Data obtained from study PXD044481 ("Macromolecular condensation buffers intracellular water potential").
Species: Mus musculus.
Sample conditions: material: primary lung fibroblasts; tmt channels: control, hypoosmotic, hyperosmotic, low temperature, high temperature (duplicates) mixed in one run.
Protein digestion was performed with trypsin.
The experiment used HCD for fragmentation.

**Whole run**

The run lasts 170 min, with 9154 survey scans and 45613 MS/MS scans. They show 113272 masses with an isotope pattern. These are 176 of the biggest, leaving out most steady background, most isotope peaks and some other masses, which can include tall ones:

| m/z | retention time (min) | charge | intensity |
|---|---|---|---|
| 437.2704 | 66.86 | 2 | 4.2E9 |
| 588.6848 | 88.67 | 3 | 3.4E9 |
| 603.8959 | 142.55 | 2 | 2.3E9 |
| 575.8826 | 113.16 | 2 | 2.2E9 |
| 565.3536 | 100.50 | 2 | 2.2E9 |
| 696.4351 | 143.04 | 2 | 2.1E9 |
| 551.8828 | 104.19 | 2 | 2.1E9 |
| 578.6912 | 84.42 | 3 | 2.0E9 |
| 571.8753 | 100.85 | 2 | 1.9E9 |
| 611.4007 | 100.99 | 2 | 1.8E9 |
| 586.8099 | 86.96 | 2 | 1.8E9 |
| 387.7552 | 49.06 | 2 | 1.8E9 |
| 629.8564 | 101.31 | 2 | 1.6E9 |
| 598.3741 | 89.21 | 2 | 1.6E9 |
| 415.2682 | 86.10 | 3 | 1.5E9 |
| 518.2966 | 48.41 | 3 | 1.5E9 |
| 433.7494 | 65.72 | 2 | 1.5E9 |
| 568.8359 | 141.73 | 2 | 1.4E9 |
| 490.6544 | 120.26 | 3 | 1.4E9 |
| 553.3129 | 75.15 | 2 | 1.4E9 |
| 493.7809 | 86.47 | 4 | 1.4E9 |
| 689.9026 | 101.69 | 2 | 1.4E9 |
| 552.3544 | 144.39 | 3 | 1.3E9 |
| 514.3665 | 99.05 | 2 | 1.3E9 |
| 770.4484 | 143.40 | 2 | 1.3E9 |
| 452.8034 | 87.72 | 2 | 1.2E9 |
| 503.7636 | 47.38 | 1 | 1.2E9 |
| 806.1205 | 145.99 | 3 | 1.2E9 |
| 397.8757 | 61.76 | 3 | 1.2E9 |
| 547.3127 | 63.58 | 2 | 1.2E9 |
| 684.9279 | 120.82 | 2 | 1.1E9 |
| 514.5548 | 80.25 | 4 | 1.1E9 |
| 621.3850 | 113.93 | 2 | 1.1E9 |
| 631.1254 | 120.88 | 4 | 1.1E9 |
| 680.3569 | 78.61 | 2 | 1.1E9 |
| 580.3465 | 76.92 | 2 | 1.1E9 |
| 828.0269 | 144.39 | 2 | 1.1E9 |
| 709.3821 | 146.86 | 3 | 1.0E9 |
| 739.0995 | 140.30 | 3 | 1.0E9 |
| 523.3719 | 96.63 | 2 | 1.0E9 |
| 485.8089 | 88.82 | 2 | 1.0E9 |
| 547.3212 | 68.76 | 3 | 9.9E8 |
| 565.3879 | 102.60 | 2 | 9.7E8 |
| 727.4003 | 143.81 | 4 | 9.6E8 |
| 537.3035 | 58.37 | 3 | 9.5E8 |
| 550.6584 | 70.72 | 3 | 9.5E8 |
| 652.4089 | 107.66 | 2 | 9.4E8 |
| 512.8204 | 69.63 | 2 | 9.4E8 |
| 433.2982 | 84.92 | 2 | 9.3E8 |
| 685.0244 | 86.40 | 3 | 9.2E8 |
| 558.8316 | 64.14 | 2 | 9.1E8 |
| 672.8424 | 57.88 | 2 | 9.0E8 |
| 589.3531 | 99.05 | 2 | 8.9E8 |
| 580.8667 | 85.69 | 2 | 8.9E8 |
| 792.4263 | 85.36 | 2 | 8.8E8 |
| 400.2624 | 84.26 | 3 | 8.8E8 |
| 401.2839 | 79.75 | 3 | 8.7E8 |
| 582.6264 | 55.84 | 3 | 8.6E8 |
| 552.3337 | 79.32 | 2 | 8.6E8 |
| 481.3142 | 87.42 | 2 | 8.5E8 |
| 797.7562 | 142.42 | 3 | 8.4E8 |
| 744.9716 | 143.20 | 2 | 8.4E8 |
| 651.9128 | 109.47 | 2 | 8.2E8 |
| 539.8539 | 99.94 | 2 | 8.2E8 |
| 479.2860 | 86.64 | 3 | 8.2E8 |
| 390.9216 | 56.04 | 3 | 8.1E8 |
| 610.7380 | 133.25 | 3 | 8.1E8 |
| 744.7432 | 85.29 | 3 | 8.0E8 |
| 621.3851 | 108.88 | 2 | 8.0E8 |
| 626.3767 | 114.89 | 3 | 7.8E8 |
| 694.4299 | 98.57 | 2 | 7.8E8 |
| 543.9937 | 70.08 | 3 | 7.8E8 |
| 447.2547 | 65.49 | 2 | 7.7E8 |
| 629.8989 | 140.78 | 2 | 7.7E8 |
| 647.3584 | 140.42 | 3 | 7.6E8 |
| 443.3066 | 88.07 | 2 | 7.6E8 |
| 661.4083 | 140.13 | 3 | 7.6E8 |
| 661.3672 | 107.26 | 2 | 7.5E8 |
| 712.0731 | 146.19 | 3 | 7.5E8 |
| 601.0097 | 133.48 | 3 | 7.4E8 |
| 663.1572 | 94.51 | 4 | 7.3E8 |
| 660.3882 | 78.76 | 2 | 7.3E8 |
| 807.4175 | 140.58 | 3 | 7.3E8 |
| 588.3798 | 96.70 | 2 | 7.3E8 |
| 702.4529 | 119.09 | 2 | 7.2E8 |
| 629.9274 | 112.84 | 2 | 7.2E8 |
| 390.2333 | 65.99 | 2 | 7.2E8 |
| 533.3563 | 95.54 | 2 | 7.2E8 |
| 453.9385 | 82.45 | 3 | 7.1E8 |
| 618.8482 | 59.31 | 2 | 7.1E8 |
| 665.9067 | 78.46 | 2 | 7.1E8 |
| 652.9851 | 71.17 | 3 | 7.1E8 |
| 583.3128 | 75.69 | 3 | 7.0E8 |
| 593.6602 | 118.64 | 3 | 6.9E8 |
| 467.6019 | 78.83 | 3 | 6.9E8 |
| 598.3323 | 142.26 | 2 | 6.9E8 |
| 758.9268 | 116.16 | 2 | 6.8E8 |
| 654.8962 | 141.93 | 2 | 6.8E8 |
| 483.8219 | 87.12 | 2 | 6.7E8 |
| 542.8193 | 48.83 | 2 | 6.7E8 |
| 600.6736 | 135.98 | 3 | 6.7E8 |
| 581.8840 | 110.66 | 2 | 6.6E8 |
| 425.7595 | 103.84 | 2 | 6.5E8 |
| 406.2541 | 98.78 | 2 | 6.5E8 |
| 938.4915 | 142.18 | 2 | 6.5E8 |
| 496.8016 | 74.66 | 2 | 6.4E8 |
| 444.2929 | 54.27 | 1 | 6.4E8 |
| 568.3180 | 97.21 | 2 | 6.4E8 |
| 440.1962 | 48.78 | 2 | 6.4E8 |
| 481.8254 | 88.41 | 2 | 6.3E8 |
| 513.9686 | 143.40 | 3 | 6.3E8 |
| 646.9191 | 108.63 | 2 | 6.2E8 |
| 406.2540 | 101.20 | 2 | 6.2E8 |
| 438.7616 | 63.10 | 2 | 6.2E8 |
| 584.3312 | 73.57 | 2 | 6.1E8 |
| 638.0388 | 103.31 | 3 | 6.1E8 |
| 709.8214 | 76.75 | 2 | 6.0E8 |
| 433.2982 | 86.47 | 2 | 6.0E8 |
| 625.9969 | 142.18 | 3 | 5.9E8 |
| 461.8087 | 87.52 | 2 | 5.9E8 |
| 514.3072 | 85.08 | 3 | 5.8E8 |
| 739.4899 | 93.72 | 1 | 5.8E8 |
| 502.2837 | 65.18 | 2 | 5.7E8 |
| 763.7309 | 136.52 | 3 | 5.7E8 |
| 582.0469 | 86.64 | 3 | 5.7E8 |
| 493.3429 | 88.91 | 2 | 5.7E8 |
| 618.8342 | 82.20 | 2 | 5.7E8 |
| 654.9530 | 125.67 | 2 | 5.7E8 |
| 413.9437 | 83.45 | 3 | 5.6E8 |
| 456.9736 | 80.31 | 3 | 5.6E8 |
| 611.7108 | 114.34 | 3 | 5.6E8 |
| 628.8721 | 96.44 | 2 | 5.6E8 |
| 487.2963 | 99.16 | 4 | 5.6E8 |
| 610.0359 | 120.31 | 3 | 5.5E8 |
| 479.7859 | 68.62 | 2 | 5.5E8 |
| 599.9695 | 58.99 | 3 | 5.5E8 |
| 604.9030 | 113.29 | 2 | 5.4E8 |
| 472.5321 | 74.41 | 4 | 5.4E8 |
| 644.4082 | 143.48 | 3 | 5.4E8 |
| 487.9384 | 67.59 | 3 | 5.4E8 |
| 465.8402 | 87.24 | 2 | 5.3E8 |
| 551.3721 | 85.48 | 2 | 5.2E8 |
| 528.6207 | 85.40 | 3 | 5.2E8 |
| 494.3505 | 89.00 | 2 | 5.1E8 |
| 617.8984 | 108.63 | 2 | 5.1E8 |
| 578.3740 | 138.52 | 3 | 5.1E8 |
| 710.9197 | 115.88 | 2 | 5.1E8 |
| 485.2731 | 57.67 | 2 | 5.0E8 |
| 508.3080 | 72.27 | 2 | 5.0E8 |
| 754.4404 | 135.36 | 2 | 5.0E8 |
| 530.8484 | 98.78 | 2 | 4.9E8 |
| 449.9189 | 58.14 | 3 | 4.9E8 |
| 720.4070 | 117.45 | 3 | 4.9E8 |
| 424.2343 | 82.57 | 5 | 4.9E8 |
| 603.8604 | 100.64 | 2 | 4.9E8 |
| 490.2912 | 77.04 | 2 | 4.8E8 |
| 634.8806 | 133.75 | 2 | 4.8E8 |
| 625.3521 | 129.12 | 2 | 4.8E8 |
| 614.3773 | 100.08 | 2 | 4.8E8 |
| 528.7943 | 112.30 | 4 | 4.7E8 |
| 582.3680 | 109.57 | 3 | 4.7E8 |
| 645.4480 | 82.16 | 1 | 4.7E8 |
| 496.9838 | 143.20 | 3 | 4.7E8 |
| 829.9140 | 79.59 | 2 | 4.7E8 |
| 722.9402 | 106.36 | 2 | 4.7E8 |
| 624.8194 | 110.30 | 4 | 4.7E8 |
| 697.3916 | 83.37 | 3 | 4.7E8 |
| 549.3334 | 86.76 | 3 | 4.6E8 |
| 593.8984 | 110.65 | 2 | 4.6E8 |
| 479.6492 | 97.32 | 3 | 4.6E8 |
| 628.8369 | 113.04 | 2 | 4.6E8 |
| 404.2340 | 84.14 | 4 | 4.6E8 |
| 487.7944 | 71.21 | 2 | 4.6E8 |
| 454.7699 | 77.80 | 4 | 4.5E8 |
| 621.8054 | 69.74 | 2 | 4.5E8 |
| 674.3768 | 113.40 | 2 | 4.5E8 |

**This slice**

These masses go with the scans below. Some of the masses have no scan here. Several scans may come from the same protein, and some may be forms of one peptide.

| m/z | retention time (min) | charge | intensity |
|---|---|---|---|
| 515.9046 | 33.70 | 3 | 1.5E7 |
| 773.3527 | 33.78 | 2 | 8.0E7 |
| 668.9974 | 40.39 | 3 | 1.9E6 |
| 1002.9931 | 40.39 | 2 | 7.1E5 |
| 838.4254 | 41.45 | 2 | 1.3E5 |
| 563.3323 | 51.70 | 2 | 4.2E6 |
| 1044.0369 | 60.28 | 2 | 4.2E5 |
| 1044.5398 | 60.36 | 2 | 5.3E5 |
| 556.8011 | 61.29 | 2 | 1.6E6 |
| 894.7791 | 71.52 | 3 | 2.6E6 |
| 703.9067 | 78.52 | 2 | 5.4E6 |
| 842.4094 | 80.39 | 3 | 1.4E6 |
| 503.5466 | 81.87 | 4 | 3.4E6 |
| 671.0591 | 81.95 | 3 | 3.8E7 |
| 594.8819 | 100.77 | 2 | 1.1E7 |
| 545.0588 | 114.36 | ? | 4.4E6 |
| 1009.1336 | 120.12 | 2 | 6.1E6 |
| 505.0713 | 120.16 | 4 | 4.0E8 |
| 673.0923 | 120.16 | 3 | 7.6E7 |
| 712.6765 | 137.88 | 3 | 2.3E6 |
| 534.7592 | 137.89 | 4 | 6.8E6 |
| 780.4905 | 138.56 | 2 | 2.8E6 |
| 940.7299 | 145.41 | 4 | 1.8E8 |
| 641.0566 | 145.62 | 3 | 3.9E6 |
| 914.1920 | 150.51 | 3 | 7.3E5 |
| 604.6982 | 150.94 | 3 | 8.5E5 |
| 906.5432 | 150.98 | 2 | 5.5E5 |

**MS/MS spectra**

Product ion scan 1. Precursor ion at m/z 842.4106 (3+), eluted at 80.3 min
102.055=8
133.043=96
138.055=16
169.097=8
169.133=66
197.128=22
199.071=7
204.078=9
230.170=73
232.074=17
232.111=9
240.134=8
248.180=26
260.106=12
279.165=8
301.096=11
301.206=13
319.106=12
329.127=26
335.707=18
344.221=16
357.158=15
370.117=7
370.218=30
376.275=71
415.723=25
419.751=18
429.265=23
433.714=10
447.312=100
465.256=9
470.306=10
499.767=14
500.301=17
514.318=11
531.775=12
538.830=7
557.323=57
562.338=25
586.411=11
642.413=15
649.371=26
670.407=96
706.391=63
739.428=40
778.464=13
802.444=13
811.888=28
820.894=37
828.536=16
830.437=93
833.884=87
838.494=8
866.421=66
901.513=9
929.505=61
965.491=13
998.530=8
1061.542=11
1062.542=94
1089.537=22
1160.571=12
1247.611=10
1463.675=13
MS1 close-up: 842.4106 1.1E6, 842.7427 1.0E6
Candidate: [+229.1629]-AQAGLC[+57.0215]VC[+57.0215]ASSEPVC[+57.0215]GSDAK[+229.1629], probability 99%
Identified fragments: 102.055 = imm(E); 133.043 = imm(C(cam)); 169.133 = internal PV-CO; 197.128 = internal PV; 204.078 = internal C[+57.0215]A-CO; 230.170 = tag ion; 232.074 = internal C[+57.0215]A; 232.111 = internal C[+57.0215]V-CO; 260.106 = internal C[+57.0215]V; 301.096 = internal C[+57.0215]AS-H2O; 301.206 = b1; 319.106 = internal C[+57.0215]AS; 357.158 = internal PVC[+57.0215]; 376.275 = y1; 429.265 = b2; 433.714 = y6^2; 447.312 = y2; 500.301 = b3; 531.775 = y8^2; 557.323 = b4; 562.338 = y3; 642.413 = a5; 649.371 = y4; 670.407 = b5; 706.391 = y5; 802.444 = a6; 830.437 = b6; 866.421 = y6; 901.513 = a7; 929.505 = b7; 965.491 = y7; 1061.542 = a8; 1062.542 = y8; 1089.537 = b8; 1160.571 = b9; 1247.611 = b10; 1463.675 = b12

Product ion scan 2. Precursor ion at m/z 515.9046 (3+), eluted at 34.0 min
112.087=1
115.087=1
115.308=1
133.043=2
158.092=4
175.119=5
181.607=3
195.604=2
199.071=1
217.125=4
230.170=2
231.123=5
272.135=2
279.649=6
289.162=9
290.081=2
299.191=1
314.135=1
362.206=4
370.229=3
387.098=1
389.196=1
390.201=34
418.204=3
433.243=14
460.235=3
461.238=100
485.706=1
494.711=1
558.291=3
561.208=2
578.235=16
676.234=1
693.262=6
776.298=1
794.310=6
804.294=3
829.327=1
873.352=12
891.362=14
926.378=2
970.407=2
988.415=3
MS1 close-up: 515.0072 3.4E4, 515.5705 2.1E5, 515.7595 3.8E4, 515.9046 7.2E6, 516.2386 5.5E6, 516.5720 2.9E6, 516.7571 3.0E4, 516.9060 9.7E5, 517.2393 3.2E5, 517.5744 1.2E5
Candidate: [+229.1629]-C[+57.0215]APPPTDC[+57.0215]EGGR, probability 99%
Identified fragments: 112.087 = imm(R-NH3); 133.043 = imm(C(cam)); 158.092 = y1-NH3; 175.119 = y1; 230.170 = tag ion; 272.135 = y3-NH3; 289.162 = y3; 290.081 = internal C[+57.0215]E; 314.135 = internal PTD; 362.206 = a1; 390.201 = b1; 418.204 = y4; 433.243 = a2; 461.238 = b2; 485.706 = y9-H2O^2; 494.711 = y9^2; 558.291 = b3; 561.208 = y5-NH3; 578.235 = y5; 676.234 = y6-NH3; 693.262 = y6; 776.298 = y7-H2O; 794.310 = y7; 873.352 = y8-H2O; 891.362 = y8; 970.407 = y9-H2O; 988.415 = y9

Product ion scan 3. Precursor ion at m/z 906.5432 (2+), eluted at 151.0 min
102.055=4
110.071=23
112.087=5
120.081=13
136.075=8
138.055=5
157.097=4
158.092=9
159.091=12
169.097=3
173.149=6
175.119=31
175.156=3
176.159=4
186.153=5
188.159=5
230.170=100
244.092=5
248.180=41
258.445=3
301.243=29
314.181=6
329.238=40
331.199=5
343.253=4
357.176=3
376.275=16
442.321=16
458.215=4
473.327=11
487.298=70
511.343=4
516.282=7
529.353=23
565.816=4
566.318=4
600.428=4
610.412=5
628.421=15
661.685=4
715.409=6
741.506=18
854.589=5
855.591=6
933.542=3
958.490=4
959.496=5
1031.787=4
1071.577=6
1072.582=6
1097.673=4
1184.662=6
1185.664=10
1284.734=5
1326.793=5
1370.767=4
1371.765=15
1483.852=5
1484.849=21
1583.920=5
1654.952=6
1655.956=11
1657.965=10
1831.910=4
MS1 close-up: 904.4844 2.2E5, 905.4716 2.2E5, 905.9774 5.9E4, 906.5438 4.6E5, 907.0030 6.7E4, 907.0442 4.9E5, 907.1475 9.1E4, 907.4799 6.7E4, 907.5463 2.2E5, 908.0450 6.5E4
Candidate: [+229.1629]-VLSVLLNELDGVGVR, probability 99%
Identified fragments: 102.055 = imm(E); 112.087 = imm(R-NH3); 157.097 = internal GV; 158.092 = y1-NH3; 175.119 = y1; 230.170 = tag ion; 244.092 = internal NE; 301.243 = a1; 314.181 = y3-NH3; 329.238 = b1; 357.176 = internal LNE; 442.321 = b2; 487.298 = y5; 511.343 = b3-H2O; 529.353 = b3; 600.428 = a4; 610.412 = b4-H2O; 628.421 = b4; 715.409 = y7; 741.506 = b5; 854.589 = b6; 958.490 = y9; 1071.577 = y10; 1072.582 = y10+i; 1097.673 = b8; 1184.662 = y11; 1370.767 = y13; 1483.852 = y14

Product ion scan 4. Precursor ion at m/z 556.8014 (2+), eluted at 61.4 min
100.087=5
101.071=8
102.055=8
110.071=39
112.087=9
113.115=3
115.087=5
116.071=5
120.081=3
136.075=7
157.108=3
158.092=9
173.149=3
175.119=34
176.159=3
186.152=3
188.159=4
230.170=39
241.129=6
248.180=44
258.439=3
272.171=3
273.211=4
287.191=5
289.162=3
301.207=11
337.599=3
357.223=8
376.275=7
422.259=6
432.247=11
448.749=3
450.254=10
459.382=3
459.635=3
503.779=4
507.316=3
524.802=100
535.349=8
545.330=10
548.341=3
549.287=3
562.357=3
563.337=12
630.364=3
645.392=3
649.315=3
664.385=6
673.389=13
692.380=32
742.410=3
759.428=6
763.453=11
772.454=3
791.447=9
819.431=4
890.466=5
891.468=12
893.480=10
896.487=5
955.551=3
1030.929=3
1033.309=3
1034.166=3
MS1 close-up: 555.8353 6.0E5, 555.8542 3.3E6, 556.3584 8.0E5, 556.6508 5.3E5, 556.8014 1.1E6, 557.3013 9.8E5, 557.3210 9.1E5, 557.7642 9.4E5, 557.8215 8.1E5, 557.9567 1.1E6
Candidate: [+229.1629]-GYIEVM[+15.9949]R, probability 80%
Identified fragments: 102.055 = imm(E); 112.087 = imm(R-NH3); 136.075 = imm(Y); 157.108 = y1-H2O; 158.092 = y1-NH3; 175.119 = y1; 230.170 = tag ion; 287.191 = b1; 357.223 = y3-CH4SO; 422.259 = a2; 432.247 = b2-H2O; 450.254 = b2; 524.802 = prec-CH4SO^2; 545.330 = b3-H2O; 563.337 = b3; 664.385 = a4; 692.380 = b4; 763.453 = a5; 791.447 = b5

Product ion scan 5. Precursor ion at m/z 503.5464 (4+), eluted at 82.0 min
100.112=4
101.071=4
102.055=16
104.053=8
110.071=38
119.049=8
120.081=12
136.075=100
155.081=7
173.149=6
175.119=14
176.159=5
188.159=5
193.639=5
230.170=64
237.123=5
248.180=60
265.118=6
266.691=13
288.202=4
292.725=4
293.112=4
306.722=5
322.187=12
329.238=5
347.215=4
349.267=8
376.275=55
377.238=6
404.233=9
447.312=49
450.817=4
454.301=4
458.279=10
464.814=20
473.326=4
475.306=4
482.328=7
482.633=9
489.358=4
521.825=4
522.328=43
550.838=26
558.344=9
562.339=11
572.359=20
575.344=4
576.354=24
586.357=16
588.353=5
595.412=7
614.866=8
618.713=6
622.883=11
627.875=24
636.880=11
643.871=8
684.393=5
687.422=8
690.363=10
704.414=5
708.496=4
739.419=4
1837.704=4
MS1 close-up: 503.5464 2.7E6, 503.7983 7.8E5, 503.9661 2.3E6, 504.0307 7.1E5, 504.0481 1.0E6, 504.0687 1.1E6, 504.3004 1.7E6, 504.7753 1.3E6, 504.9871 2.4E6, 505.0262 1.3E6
Candidate: [+229.1629]-VELK[+229.1629]N[+0.9840]GATYEAK[+229.1629], probability 99%
Identified fragments: 102.055 = imm(E); 136.075 = imm(Y); 230.170 = tag ion; 237.123 = internal TY-CO; 265.118 = internal TY; 293.112 = internal YE; 329.238 = b1; 376.275 = y1; 447.312 = y2; 458.279 = b2; 464.814 = b4^2; 522.328 = b5^2; 550.838 = b6^2; 558.344 = y3-H2O; 576.354 = y3; 586.357 = b7^2; 627.875 = b8-H2O^2; 636.880 = b8^2; 739.419 = y4

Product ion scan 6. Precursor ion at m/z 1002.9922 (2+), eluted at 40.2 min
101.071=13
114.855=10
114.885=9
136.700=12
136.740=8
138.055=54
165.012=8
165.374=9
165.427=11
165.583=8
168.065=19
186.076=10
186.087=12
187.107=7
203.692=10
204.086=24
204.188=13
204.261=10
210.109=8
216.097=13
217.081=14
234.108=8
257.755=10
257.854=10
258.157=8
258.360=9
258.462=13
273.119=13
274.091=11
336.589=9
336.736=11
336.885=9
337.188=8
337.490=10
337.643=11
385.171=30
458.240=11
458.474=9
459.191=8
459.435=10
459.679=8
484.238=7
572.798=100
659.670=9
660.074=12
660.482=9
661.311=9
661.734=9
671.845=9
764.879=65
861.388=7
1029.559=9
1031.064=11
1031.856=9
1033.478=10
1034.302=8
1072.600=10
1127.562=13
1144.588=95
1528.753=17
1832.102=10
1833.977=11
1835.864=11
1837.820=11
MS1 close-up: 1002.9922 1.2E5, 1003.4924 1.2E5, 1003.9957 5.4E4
Candidate: [+229.1629]-RAQTGSAGADPTADVSGQS, probability 90%
Identified fragments: 101.071 = imm(Q); 216.097 = y2-H2O; 217.081 = y2-NH3; 234.108 = y2; 273.119 = y3-H2O; 385.171 = internal ADPT; 484.238 = internal PTADV; 572.798 = b10^2; 671.845 = b12^2; 764.879 = b14^2; 861.388 = y9; 1029.559 = b9; 1127.562 = b10-NH3; 1144.588 = b10; 1528.753 = b14

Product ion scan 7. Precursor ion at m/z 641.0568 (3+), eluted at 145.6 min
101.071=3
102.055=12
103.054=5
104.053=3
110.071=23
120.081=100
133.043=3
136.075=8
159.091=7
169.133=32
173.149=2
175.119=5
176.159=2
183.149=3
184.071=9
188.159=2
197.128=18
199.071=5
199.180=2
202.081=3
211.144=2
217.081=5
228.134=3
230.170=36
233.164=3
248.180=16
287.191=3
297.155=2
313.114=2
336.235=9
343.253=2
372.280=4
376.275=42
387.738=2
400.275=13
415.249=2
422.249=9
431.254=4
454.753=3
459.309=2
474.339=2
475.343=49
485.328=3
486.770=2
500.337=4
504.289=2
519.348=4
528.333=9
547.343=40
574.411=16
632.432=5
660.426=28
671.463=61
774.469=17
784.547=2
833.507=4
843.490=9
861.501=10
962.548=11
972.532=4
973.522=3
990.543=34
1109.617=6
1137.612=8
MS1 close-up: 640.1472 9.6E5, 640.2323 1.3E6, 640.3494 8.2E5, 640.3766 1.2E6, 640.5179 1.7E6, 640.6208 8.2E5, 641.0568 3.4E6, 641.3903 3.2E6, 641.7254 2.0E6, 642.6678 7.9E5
Candidate: [+229.1629]-GLFINSEFLPVVK[+229.1629], probability 99%
Identified fragments: 102.055 = imm(E); 120.081 = imm(F); 169.133 = internal PV-CO; 183.149 = internal LP-CO; 184.071 = internal NS-H2O; 197.128 = internal PV; 199.071 = internal SE-H2O; 202.081 = internal NS; 211.144 = internal LP; 217.081 = internal SE; 228.134 = internal IN; 230.170 = tag ion; 287.191 = b1; 336.235 = y4^2; 372.280 = a2; 376.275 = y1; 400.275 = b2; 475.343 = y2; 519.348 = a3; 547.343 = b3; 574.411 = y3; 632.432 = a4; 660.426 = b4; 671.463 = y4; 774.469 = b5; 784.547 = y5; 833.507 = a6; 843.490 = b6-H2O; 861.501 = b6; 962.548 = a7; 972.532 = b7-H2O; 973.522 = b7-NH3; 990.543 = b7; 1109.617 = a8; 1137.612 = b8

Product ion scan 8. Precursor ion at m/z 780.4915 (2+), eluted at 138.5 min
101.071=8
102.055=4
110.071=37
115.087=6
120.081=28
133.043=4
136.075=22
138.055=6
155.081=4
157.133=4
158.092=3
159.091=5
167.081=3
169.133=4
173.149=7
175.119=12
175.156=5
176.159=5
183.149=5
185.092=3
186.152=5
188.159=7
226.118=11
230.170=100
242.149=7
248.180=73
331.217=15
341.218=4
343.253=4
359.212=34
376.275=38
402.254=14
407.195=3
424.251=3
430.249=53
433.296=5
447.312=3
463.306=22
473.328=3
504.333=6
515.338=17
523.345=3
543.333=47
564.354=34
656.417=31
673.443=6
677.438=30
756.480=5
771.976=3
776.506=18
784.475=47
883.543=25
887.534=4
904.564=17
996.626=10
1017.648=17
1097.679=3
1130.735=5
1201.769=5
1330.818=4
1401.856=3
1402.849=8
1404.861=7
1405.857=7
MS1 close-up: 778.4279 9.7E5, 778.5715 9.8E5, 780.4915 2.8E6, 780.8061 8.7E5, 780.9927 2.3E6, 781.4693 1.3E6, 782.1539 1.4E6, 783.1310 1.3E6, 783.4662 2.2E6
Candidate: [+229.1629]-EAILQVITSK[+229.1629], probability 99%
Identified fragments: 101.071 = imm(Q); 102.055 = imm(E); 230.170 = tag ion; 242.149 = internal LQ; 331.217 = a1; 341.218 = internal LQV; 359.212 = b1; 376.275 = y1; 402.254 = a2; 430.249 = b2; 463.306 = y2; 515.338 = a3; 543.333 = b3; 564.354 = y3; 656.417 = b4; 677.438 = y4; 756.480 = a5; 771.976 = prec-NH3^2; 776.506 = y5; 784.475 = b5; 883.543 = b6; 887.534 = y6-NH3; 904.564 = y6; 996.626 = b7; 1017.648 = y7; 1097.679 = b8; 1130.735 = y8; 1201.769 = y9

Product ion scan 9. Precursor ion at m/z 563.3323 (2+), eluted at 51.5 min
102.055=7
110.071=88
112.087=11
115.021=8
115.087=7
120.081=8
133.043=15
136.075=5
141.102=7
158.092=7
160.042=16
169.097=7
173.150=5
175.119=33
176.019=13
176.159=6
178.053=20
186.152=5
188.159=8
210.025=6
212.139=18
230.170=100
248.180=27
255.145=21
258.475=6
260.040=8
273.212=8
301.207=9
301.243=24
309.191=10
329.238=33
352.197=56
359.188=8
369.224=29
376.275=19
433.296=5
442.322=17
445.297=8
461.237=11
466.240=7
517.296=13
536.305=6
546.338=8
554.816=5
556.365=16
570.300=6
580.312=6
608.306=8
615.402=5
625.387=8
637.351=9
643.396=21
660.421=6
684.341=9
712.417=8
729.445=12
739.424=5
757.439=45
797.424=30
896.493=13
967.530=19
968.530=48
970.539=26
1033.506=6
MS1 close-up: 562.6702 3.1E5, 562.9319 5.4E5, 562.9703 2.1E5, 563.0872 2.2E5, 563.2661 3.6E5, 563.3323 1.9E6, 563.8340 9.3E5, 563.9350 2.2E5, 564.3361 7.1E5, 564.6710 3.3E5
Candidate: [+229.1629]-VLNSNPPR, probability 99%
Identified fragments: 112.087 = imm(R-NH3); 158.092 = y1-NH3; 175.119 = y1; 230.170 = tag ion; 255.145 = y2-NH3; 301.243 = a1; 329.238 = b1; 352.197 = y3-NH3; 369.224 = y3; 442.322 = b2; 466.240 = y4-NH3; 554.816 = prec-NH3^2; 556.365 = b3; 570.300 = y5; 615.402 = a4; 625.387 = b4-H2O; 643.396 = b4; 684.341 = y6; 729.445 = a5; 739.424 = b5-H2O; 757.439 = b5; 797.424 = y7

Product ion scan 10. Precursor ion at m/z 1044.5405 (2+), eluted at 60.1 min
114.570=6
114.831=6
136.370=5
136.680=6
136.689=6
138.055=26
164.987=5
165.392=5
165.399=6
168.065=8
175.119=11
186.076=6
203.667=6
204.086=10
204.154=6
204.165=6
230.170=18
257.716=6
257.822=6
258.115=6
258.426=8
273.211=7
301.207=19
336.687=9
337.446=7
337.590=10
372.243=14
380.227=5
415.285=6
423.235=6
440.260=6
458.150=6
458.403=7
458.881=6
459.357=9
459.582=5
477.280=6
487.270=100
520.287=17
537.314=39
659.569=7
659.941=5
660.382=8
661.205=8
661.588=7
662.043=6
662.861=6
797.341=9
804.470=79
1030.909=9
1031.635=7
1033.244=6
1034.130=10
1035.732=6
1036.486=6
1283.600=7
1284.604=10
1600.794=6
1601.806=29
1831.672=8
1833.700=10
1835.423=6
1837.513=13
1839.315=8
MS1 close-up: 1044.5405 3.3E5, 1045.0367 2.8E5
Candidate: [+229.1629]-AADPGPGSGAASDPAVPPPAR with an M+1 precursor, probability 90%
Identified fragments: 175.119 = y1; 230.170 = tag ion; 273.211 = a1; 301.207 = b1; 372.243 = b2; 423.235 = y4-NH3; 440.260 = y4; 487.270 = b3; 520.287 = y5-NH3; 537.314 = y5; 804.470 = y8; 1283.600 = b13; 1284.604 = b13+i; 1600.794 = y18; 1601.806 = y18+i

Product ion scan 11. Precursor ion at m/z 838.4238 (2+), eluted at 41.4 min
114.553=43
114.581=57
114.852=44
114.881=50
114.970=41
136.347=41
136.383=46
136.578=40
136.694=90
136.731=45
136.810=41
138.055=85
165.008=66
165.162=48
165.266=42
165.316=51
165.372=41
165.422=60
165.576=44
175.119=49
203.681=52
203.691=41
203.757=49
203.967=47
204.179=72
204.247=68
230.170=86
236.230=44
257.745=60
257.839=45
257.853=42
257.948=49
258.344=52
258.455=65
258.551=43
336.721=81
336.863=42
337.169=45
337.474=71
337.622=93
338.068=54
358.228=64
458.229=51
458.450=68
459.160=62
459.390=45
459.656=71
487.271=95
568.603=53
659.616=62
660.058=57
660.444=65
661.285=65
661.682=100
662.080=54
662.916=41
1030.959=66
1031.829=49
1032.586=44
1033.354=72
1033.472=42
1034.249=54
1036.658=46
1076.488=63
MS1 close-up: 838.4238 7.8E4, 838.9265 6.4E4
Candidate: [+229.1629]-QELGPGQETGTSSR, probability 90%
Identified fragments: 175.119 = y1; 230.170 = tag ion; 358.228 = b1; 487.271 = b2; 1076.488 = y11

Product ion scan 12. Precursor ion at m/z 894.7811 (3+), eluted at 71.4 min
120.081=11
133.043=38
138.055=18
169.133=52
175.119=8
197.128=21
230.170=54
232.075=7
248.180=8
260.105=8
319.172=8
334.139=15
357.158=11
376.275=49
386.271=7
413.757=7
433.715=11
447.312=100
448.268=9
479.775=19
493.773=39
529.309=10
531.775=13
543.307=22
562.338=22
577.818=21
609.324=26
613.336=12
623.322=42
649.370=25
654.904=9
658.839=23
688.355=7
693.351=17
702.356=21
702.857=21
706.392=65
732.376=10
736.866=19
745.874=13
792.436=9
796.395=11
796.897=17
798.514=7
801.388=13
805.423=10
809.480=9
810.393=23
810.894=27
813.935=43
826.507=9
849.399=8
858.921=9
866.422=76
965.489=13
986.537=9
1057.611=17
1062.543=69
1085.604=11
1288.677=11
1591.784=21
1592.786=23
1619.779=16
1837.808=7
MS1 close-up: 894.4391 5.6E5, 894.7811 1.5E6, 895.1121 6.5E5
Candidate: [+229.1629]-RAQAGLC[+57.0215]VC[+57.0215]ASSEPVC[+57.0215]GSDAK[+229.1629] with an M+1 precursor, probability 99%
Identified fragments: 133.043 = imm(C(cam)); 169.133 = internal PV-CO; 197.128 = internal PV; 230.170 = tag ion; 232.075 = internal C[+57.0215]A; 260.105 = internal C[+57.0215]V; 357.158 = internal PVC[+57.0215]; 376.275 = y1; 386.271 = b1; 413.757 = b6^2; 433.715 = y6^2; 447.312 = y2; 493.773 = b7^2; 531.775 = y8^2; 543.307 = b8^2; 562.338 = y3; 623.322 = b9^2; 649.370 = y4; 658.839 = b10^2; 693.351 = b11-H2O^2; 702.356 = b11^2; 702.857 = b11^2+i; 706.392 = y5; 736.866 = b12-H2O^2; 745.874 = b12^2; 798.514 = a6; 801.388 = b13-H2O^2; 809.480 = b6-NH3; 810.393 = b13^2; 810.894 = b13^2+i; 826.507 = b6; 849.399 = y6-NH3; 858.921 = b14^2; 866.422 = y6; 965.489 = y7; 986.537 = b7; 1057.611 = a8; 1062.543 = y8; 1085.604 = b8; 1591.784 = a13; 1592.786 = a13+i; 1619.779 = b13; 1837.808 = y15-H2O

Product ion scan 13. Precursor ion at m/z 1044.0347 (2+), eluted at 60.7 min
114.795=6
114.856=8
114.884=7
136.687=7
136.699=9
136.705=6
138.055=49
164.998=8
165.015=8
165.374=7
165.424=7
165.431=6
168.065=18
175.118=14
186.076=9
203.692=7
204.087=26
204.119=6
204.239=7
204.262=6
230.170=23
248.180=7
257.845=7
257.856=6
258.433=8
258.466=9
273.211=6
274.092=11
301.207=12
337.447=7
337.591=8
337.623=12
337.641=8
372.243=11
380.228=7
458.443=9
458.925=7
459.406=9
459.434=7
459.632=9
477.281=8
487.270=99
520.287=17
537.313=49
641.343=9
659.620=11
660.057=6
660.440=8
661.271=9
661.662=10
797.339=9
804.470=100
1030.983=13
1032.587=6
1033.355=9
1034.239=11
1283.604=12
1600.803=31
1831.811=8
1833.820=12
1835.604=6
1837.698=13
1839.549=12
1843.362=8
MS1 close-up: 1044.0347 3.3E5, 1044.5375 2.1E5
Candidate: [+229.1629]-AADPGPGSGAASDPAVPPPAR, probability 90%
Identified fragments: 175.118 = y1; 230.170 = tag ion; 273.211 = a1; 301.207 = b1; 372.243 = b2; 487.270 = b3; 520.287 = y5-NH3; 537.313 = y5; 641.343 = b5; 804.470 = y8; 1283.604 = b13; 1600.803 = y18

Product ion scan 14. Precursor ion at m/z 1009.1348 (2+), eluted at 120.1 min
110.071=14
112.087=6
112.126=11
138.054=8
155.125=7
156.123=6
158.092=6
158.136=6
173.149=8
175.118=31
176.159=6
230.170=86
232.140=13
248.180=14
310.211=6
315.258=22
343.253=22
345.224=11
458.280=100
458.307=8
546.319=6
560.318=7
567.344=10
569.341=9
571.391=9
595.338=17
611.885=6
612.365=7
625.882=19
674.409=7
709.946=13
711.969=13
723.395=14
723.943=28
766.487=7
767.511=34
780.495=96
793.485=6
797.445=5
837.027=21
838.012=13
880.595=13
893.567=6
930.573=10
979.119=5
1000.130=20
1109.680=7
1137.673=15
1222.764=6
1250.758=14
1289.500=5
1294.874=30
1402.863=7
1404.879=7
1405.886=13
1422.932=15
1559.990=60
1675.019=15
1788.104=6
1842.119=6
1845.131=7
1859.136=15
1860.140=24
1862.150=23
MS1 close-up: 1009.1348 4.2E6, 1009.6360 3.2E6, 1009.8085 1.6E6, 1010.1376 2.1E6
Candidate: [+229.1629]-IDHQGK[+229.1629]LPVLLLGR, probability 99%
Identified fragments: 110.071 = imm(H); 112.087 = imm(R-NH3); 158.092 = y1-NH3; 175.118 = y1; 230.170 = tag ion; 232.140 = y2; 310.211 = internal LPV; 315.258 = a1; 343.253 = b1; 345.224 = y3; 458.280 = b2; 458.307 = y4; 567.344 = a3; 571.391 = y5; 595.338 = b3; 625.882 = b7^2; 674.409 = b8^2; 711.969 = y11^2; 723.395 = b4; 723.943 = b9^2; 767.511 = y7; 837.027 = b11^2; 838.012 = y13^2; 880.595 = y8; 893.567 = b12^2; 1000.130 = prec-H2O^2; 1109.680 = a6; 1137.673 = b6; 1222.764 = a7; 1250.758 = b7; 1294.874 = y10; 1422.932 = y11; 1675.019 = y13

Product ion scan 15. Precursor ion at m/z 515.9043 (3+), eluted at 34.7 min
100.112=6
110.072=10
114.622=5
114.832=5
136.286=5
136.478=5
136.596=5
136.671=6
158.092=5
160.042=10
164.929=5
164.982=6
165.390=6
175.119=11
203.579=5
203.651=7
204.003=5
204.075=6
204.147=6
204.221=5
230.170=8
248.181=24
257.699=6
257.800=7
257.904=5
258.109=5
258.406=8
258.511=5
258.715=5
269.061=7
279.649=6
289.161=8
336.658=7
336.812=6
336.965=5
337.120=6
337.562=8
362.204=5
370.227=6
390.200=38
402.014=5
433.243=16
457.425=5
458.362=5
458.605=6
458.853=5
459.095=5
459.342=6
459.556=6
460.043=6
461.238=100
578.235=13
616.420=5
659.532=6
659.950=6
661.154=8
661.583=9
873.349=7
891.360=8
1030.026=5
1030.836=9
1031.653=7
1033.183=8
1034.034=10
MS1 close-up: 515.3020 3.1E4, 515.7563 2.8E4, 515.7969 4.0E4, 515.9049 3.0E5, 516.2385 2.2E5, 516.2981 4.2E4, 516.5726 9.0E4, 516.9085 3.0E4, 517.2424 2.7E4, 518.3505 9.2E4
The same precursor as scan 2. The peaks in common include scan 2's b1, b2, y1, y3, y5 and y8.
Candidate: [+229.1629]-C[+57.0215]APPPTDC[+57.0215]EGGR, probability 99%
Identified fragments: 158.092 = y1-NH3; 175.119 = y1; 230.170 = tag ion; 289.161 = y3; 362.204 = a1; 390.200 = b1; 433.243 = a2; 461.238 = b2; 578.235 = y5; 873.349 = y8-H2O; 891.360 = y8

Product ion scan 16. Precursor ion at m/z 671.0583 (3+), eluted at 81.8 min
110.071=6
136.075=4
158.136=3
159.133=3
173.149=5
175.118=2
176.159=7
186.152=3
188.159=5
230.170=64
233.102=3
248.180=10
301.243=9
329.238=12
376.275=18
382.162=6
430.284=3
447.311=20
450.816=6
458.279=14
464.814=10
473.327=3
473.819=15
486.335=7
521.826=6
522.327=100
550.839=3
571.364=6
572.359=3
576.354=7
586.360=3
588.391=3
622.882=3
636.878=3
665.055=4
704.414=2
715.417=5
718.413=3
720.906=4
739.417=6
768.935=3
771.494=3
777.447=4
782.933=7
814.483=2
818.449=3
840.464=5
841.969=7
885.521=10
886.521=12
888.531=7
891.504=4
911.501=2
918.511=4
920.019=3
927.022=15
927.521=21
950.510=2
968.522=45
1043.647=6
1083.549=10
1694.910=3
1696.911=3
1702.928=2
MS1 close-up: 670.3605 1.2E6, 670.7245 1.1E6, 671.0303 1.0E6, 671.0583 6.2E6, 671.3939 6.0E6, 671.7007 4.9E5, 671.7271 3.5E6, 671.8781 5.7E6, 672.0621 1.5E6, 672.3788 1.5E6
The same neutral mass as scan 5, in a different charge state and at about the same time. Shared peaks include that scan's b5^2, b6^2, b7^2, b8^2, y1, y2, y3 and y4.
Candidate: [+229.1629]-VELK[+229.1629]N[+0.9840]GATYEAK[+229.1629], probability 99%
Identified fragments: 136.075 = imm(Y); 230.170 = tag ion; 301.243 = a1; 329.238 = b1; 376.275 = y1; 430.284 = a2; 447.311 = y2; 458.279 = b2; 464.814 = b4^2; 522.327 = b5^2; 550.839 = b6^2; 571.364 = b3; 576.354 = y3; 586.360 = b7^2; 636.878 = b8^2; 665.055 = prec-H2O^3; 715.417 = internal ELK[+229.1629]N[+0.9840]; 718.413 = b9^2; 720.906 = y9^2; 739.417 = y4; 768.935 = y10-NH3^2; 777.447 = y10^2; 782.933 = b10^2; 818.449 = b11^2; 840.464 = y5; 841.969 = y11^2; 911.501 = y6; 950.510 = y7-H2O; 968.522 = y7; 1043.647 = b5; 1083.549 = y8

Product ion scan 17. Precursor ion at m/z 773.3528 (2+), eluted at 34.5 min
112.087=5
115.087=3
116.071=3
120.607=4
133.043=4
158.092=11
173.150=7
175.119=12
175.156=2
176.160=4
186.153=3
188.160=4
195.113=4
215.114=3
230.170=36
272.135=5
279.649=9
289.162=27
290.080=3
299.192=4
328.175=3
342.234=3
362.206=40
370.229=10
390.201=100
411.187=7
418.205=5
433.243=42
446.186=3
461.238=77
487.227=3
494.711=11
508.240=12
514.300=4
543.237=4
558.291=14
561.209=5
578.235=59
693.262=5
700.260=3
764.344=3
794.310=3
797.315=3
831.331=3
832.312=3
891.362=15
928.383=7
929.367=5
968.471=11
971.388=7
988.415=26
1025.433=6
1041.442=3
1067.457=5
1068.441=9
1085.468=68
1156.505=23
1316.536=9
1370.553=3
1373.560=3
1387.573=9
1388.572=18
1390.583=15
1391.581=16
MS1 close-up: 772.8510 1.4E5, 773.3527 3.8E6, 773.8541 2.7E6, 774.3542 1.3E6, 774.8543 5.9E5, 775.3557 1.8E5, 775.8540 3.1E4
Same neutral mass as scan 15, in a different charge state and at about the same time. Shared peaks include scan 15's b1, b2, y1, y3, y5 and y8.
Candidate: [+229.1629]-C[+57.0215]APPPTDC[+57.0215]EGGR, probability 99%
Identified fragments: 112.087 = imm(R-NH3); 133.043 = imm(C(cam)); 158.092 = y1-NH3; 175.119 = y1; 195.113 = internal PP; 215.114 = y2-NH3; 230.170 = tag ion; 272.135 = y3-NH3; 289.162 = y3; 290.080 = internal C[+57.0215]E; 362.206 = a1; 390.201 = b1; 411.187 = internal PPTD; 418.205 = y4; 433.243 = a2; 446.186 = y8^2; 461.238 = b2; 494.711 = y9^2; 508.240 = internal PPPTD; 543.237 = y10^2; 558.291 = b3; 561.209 = y5-NH3; 578.235 = y5; 693.262 = y6; 700.260 = internal PPTDC[+57.0215]E; 764.344 = prec-H2O^2; 794.310 = y7; 891.362 = y8; 968.471 = b7; 971.388 = y9-NH3; 988.415 = y9; 1067.457 = y10-H2O; 1068.441 = y10-NH3; 1085.468 = y10; 1156.505 = y11

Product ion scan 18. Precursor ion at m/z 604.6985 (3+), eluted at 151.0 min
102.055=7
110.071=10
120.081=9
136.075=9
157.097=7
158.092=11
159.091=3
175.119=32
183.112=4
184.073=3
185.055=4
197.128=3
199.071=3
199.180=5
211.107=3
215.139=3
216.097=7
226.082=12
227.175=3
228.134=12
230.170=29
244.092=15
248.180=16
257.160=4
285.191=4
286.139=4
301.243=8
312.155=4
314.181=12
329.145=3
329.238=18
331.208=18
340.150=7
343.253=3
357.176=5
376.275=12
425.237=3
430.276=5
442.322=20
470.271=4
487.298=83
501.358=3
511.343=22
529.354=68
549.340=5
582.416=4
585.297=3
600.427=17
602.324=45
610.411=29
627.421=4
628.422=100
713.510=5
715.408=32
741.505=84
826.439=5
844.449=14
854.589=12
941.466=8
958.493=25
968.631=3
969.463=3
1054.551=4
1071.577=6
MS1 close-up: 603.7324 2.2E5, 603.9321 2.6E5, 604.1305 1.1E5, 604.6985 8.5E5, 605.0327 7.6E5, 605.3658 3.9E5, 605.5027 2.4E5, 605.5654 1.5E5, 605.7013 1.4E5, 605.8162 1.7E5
The same neutral mass as scan 3, in a different charge state and at about the same time. Recurring here: that scan's b4, b5, b6, y1, y5, y7, y9 and y10.
Candidate: [+229.1629]-VLSVLLNELDGVGVR, probability 99%
Identified fragments: 102.055 = imm(E); 157.097 = internal GV; 158.092 = y1-NH3; 175.119 = y1; 199.180 = internal LL-CO; 216.097 = internal NE-CO; 226.082 = internal NE-H2O; 227.175 = internal LL; 228.134 = internal LN; 230.170 = tag ion; 244.092 = internal NE; 257.160 = y2-NH3; 286.139 = internal LDG; 301.243 = a1; 314.181 = y3-NH3; 329.145 = internal DGVG; 329.238 = b1; 331.208 = y3; 357.176 = internal LNE; 430.276 = y4; 442.322 = b2; 470.271 = y5-NH3; 487.298 = y5; 501.358 = a3; 511.343 = b3-H2O; 529.354 = b3; 585.297 = y6-NH3; 600.427 = a4; 602.324 = y6; 610.411 = b4-H2O; 628.422 = b4; 713.510 = a5; 715.408 = y7; 741.505 = b5; 826.439 = y8-H2O; 844.449 = y8; 854.589 = b6; 941.466 = y9-NH3; 958.493 = y9; 968.631 = b7; 1054.551 = y10-NH3; 1071.577 = y10

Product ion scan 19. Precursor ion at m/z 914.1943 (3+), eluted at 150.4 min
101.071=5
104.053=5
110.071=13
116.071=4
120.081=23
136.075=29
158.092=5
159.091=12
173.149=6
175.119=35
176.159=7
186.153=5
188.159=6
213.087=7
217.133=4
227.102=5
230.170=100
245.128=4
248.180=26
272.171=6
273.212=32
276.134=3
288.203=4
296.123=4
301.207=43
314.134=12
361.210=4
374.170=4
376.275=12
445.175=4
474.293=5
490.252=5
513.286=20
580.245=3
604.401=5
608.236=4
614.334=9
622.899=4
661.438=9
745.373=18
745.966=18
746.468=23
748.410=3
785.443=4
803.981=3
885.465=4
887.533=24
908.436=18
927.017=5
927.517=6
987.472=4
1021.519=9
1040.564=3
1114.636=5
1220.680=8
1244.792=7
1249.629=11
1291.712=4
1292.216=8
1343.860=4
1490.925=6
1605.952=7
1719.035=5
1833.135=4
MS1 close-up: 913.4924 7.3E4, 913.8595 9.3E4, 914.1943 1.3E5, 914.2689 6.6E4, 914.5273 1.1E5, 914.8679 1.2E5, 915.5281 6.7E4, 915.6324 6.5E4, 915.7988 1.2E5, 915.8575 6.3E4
Candidate: [+229.1629]-APDTMYLLDFVK[+229.1629]PEFLLLR with an M+1 precursor, probability 99%
Identified fragments: 104.053 = imm(M); 120.081 = imm(F); 136.075 = imm(Y); 158.092 = y1-NH3; 175.119 = y1; 213.087 = internal PD; 227.102 = internal PE; 230.170 = tag ion; 273.212 = a1; 288.203 = y2; 296.123 = internal PDT-H2O; 301.207 = b1; 314.134 = internal PDT; 374.170 = internal PEF; 445.175 = internal PDTM; 513.286 = b3; 604.401 = internal FVK[+229.1629]; 608.236 = internal PDTMY; 614.334 = b4; 622.899 = y8^2; 661.438 = y5; 745.373 = b5; 745.966 = y10^2; 746.468 = y10^2+i; 887.533 = y7; 908.436 = b6; 927.017 = b12^2; 927.517 = b12^2+i; 1021.519 = b7; 1244.792 = y8; 1249.629 = b9; 1343.860 = y9; 1490.925 = y10; 1605.952 = y11; 1719.035 = y12

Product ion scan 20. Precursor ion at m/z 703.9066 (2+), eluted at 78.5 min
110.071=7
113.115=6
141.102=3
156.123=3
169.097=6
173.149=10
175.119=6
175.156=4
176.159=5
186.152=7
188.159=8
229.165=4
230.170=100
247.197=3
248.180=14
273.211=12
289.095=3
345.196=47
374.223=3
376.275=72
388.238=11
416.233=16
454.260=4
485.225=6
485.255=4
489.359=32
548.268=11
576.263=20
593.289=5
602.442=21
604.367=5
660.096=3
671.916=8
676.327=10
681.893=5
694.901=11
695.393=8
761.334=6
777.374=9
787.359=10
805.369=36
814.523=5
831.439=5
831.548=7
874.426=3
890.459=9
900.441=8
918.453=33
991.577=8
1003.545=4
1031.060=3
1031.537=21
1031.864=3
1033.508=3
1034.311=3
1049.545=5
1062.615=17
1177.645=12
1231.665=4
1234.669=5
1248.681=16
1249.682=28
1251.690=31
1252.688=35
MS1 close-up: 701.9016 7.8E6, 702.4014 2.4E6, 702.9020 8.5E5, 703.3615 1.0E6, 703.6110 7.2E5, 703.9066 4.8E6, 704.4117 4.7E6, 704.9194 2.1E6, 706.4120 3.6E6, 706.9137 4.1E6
Candidate: [+229.1629]-DAC[+57.0215]QTLLK[+229.1629], probability 99%
Identified fragments: 230.170 = tag ion; 289.095 = internal C[+57.0215]Q; 345.196 = b1; 376.275 = y1; 388.238 = a2; 416.233 = b2; 489.359 = y2; 548.268 = a3; 576.263 = b3; 602.442 = y3; 694.901 = prec-H2O^2; 695.393 = prec-NH3^2; 777.374 = a5; 787.359 = b5-H2O; 805.369 = b5; 814.523 = y5-NH3; 831.548 = y5; 890.459 = a6; 900.441 = b6-H2O; 918.453 = b6; 991.577 = y6; 1003.545 = a7; 1031.537 = b7; 1062.615 = y7

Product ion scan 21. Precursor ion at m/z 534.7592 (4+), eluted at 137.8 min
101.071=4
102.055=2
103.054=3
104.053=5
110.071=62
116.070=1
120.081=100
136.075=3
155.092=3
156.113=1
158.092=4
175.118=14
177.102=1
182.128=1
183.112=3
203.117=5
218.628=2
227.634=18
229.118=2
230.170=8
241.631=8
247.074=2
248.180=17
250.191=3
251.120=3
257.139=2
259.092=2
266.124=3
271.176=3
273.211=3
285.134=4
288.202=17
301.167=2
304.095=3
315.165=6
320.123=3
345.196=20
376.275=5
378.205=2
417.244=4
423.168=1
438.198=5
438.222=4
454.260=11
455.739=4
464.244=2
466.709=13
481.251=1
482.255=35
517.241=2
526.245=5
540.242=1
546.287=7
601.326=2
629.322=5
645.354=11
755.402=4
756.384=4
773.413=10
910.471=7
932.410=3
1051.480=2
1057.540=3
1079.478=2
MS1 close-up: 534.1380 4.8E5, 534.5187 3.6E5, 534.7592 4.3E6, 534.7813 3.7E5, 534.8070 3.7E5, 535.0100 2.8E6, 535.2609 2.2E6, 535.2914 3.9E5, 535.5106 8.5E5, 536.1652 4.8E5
Candidate: [+229.1629]-DHFMDGFFHQVEEIR, probability 99%
Identified fragments: 101.071 = imm(Q); 102.055 = imm(E); 104.053 = imm(M); 110.071 = imm(H); 120.081 = imm(F); 158.092 = y1-NH3; 175.118 = y1; 229.118 = internal VE; 230.170 = tag ion; 241.631 = b2^2; 247.074 = internal MD; 257.139 = internal HF-CO; 259.092 = internal EE; 266.124 = internal HQ; 271.176 = y2-NH3; 285.134 = internal HF; 288.202 = y2; 304.095 = internal MDG; 315.165 = b3^2; 320.123 = internal DGF; 345.196 = b1; 378.205 = y6-H2O^2; 417.244 = y3; 438.198 = b5^2; 454.260 = a2; 455.739 = y7^2; 464.244 = b2-H2O; 466.709 = b6^2; 482.255 = b2; 540.242 = b7^2; 546.287 = y4; 601.326 = a3; 629.322 = b3; 645.354 = y5; 755.402 = y6-H2O; 756.384 = y6-NH3; 773.413 = y6; 910.471 = y7; 932.410 = b6; 1051.480 = a7; 1057.540 = y8; 1079.478 = b7

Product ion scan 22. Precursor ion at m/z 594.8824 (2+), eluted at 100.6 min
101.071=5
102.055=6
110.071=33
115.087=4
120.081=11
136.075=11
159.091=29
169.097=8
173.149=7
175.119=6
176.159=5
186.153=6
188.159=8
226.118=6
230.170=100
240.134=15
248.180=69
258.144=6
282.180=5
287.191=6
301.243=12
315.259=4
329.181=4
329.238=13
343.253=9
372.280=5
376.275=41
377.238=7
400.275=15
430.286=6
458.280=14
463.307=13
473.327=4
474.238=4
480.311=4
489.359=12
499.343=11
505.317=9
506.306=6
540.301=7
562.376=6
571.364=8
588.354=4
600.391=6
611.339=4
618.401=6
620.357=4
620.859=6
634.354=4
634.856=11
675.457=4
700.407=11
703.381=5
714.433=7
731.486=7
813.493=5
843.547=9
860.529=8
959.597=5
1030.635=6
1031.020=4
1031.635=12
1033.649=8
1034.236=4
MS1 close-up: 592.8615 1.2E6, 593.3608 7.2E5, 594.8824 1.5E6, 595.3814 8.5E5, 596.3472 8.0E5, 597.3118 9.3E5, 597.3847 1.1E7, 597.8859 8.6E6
Candidate: TLSRIELK[+229.1629], probability 90%
Identified fragments: 102.055 = imm(E); 230.170 = tag ion; 376.275 = y1; 458.280 = b4; 489.359 = y2; 571.364 = b5; 600.391 = y3-H2O; 618.401 = y3; 700.407 = b6; 731.486 = y4; 813.493 = b7

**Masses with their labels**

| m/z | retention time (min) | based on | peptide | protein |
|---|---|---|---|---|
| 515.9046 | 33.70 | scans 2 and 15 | [+229.1629]-C[+57.0215]APPPTDC[+57.0215]EGGR | Htra1 |
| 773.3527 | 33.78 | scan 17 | [+229.1629]-C[+57.0215]APPPTDC[+57.0215]EGGR | Htra1 |
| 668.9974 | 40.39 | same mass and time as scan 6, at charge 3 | [+229.1629]-RAQTGSAGADPTADVSGQS | Clasp2 |
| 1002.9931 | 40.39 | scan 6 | [+229.1629]-RAQTGSAGADPTADVSGQS | Clasp2 |
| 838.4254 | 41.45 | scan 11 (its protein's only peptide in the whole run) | [+229.1629]-QELGPGQETGTSSR | Mtcl1 (rests on one peptide) |
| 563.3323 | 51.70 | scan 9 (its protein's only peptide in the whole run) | [+229.1629]-VLNSNPPR | Ndc1 (rests on one peptide) |
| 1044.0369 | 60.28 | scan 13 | [+229.1629]-AADPGPGSGAASDPAVPPPAR | Ppp1r12c |
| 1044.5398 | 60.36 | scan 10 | [+229.1629]-AADPGPGSGAASDPAVPPPAR with an M+1 precursor | Ppp1r12c |
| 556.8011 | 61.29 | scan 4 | [+229.1629]-GYIEVM[+15.9949]R (uncertain) | Ppp1r12c, if the peptide is right |
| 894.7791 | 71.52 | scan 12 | [+229.1629]-RAQAGLC[+57.0215]VC[+57.0215]ASSEPVC[+57.0215]GSDAK[+229.1629] with an M+1 precursor | Htra1 |
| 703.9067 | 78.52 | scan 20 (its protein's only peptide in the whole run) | [+229.1629]-DAC[+57.0215]QTLLK[+229.1629] | Aox1 (rests on one peptide) |
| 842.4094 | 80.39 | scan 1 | [+229.1629]-AQAGLC[+57.0215]VC[+57.0215]ASSEPVC[+57.0215]GSDAK[+229.1629] | Htra1 |
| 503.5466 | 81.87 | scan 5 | [+229.1629]-VELK[+229.1629]N[+0.9840]GATYEAK[+229.1629] | Htra1 |
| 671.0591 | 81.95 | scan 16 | [+229.1629]-VELK[+229.1629]N[+0.9840]GATYEAK[+229.1629] | Htra1 |
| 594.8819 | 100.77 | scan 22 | TLSRIELK[+229.1629] | Clasp2 |
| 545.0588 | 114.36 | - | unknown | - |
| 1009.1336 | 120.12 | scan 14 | [+229.1629]-IDHQGK[+229.1629]LPVLLLGR | Htra1 |
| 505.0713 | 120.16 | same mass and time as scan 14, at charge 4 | [+229.1629]-IDHQGK[+229.1629]LPVLLLGR | Htra1 |
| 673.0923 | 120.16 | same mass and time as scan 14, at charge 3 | [+229.1629]-IDHQGK[+229.1629]LPVLLLGR | Htra1 |
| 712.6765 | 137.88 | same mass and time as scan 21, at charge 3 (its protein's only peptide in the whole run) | [+229.1629]-DHFMDGFFHQVEEIR | Stx2 (rests on one peptide) |
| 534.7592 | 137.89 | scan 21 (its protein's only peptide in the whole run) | [+229.1629]-DHFMDGFFHQVEEIR | Stx2 (rests on one peptide) |
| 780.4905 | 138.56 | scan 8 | [+229.1629]-EAILQVITSK[+229.1629] | Afg2b |
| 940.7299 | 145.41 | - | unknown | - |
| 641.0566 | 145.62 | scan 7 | [+229.1629]-GLFINSEFLPVVK[+229.1629] | Anapc1 |
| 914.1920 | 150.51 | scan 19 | [+229.1629]-APDTMYLLDFVK[+229.1629]PEFLLLR with an M+1 precursor | Anapc1 |
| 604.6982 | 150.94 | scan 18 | [+229.1629]-VLSVLLNELDGVGVR | Afg2b |
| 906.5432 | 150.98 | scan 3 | [+229.1629]-VLSVLLNELDGVGVR | Afg2b |

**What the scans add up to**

- Scans 1, 2, 5, 12, 14, 15, 16 and 17: 5 peptides of Serine protease HTRA1 (Htra1, Q9R118). These scans cover residues 46-57, 104-124, 230-241 and 256-269 of its 480 residues.
- Scans 3, 8 and 18: 2 peptides of ATPase family gene 2 protein homolog B (Afg2b, A0A7N9VSG0). These scans cover residues 370-379 and 581-595 of its 747 residues.
- Scans 6 and 22: 2 peptides of CLIP-associating protein 2 (Clasp2, Q8BRT1). These scans cover residues 679-686 and 1268-1286 of its 1286 residues.
- Scans 7 and 19: 2 peptides of Anaphase-promoting complex subunit 1 (Anapc1, P53995). These scans cover residues 1389-1407 and 1837-1849 of its 1944 residues.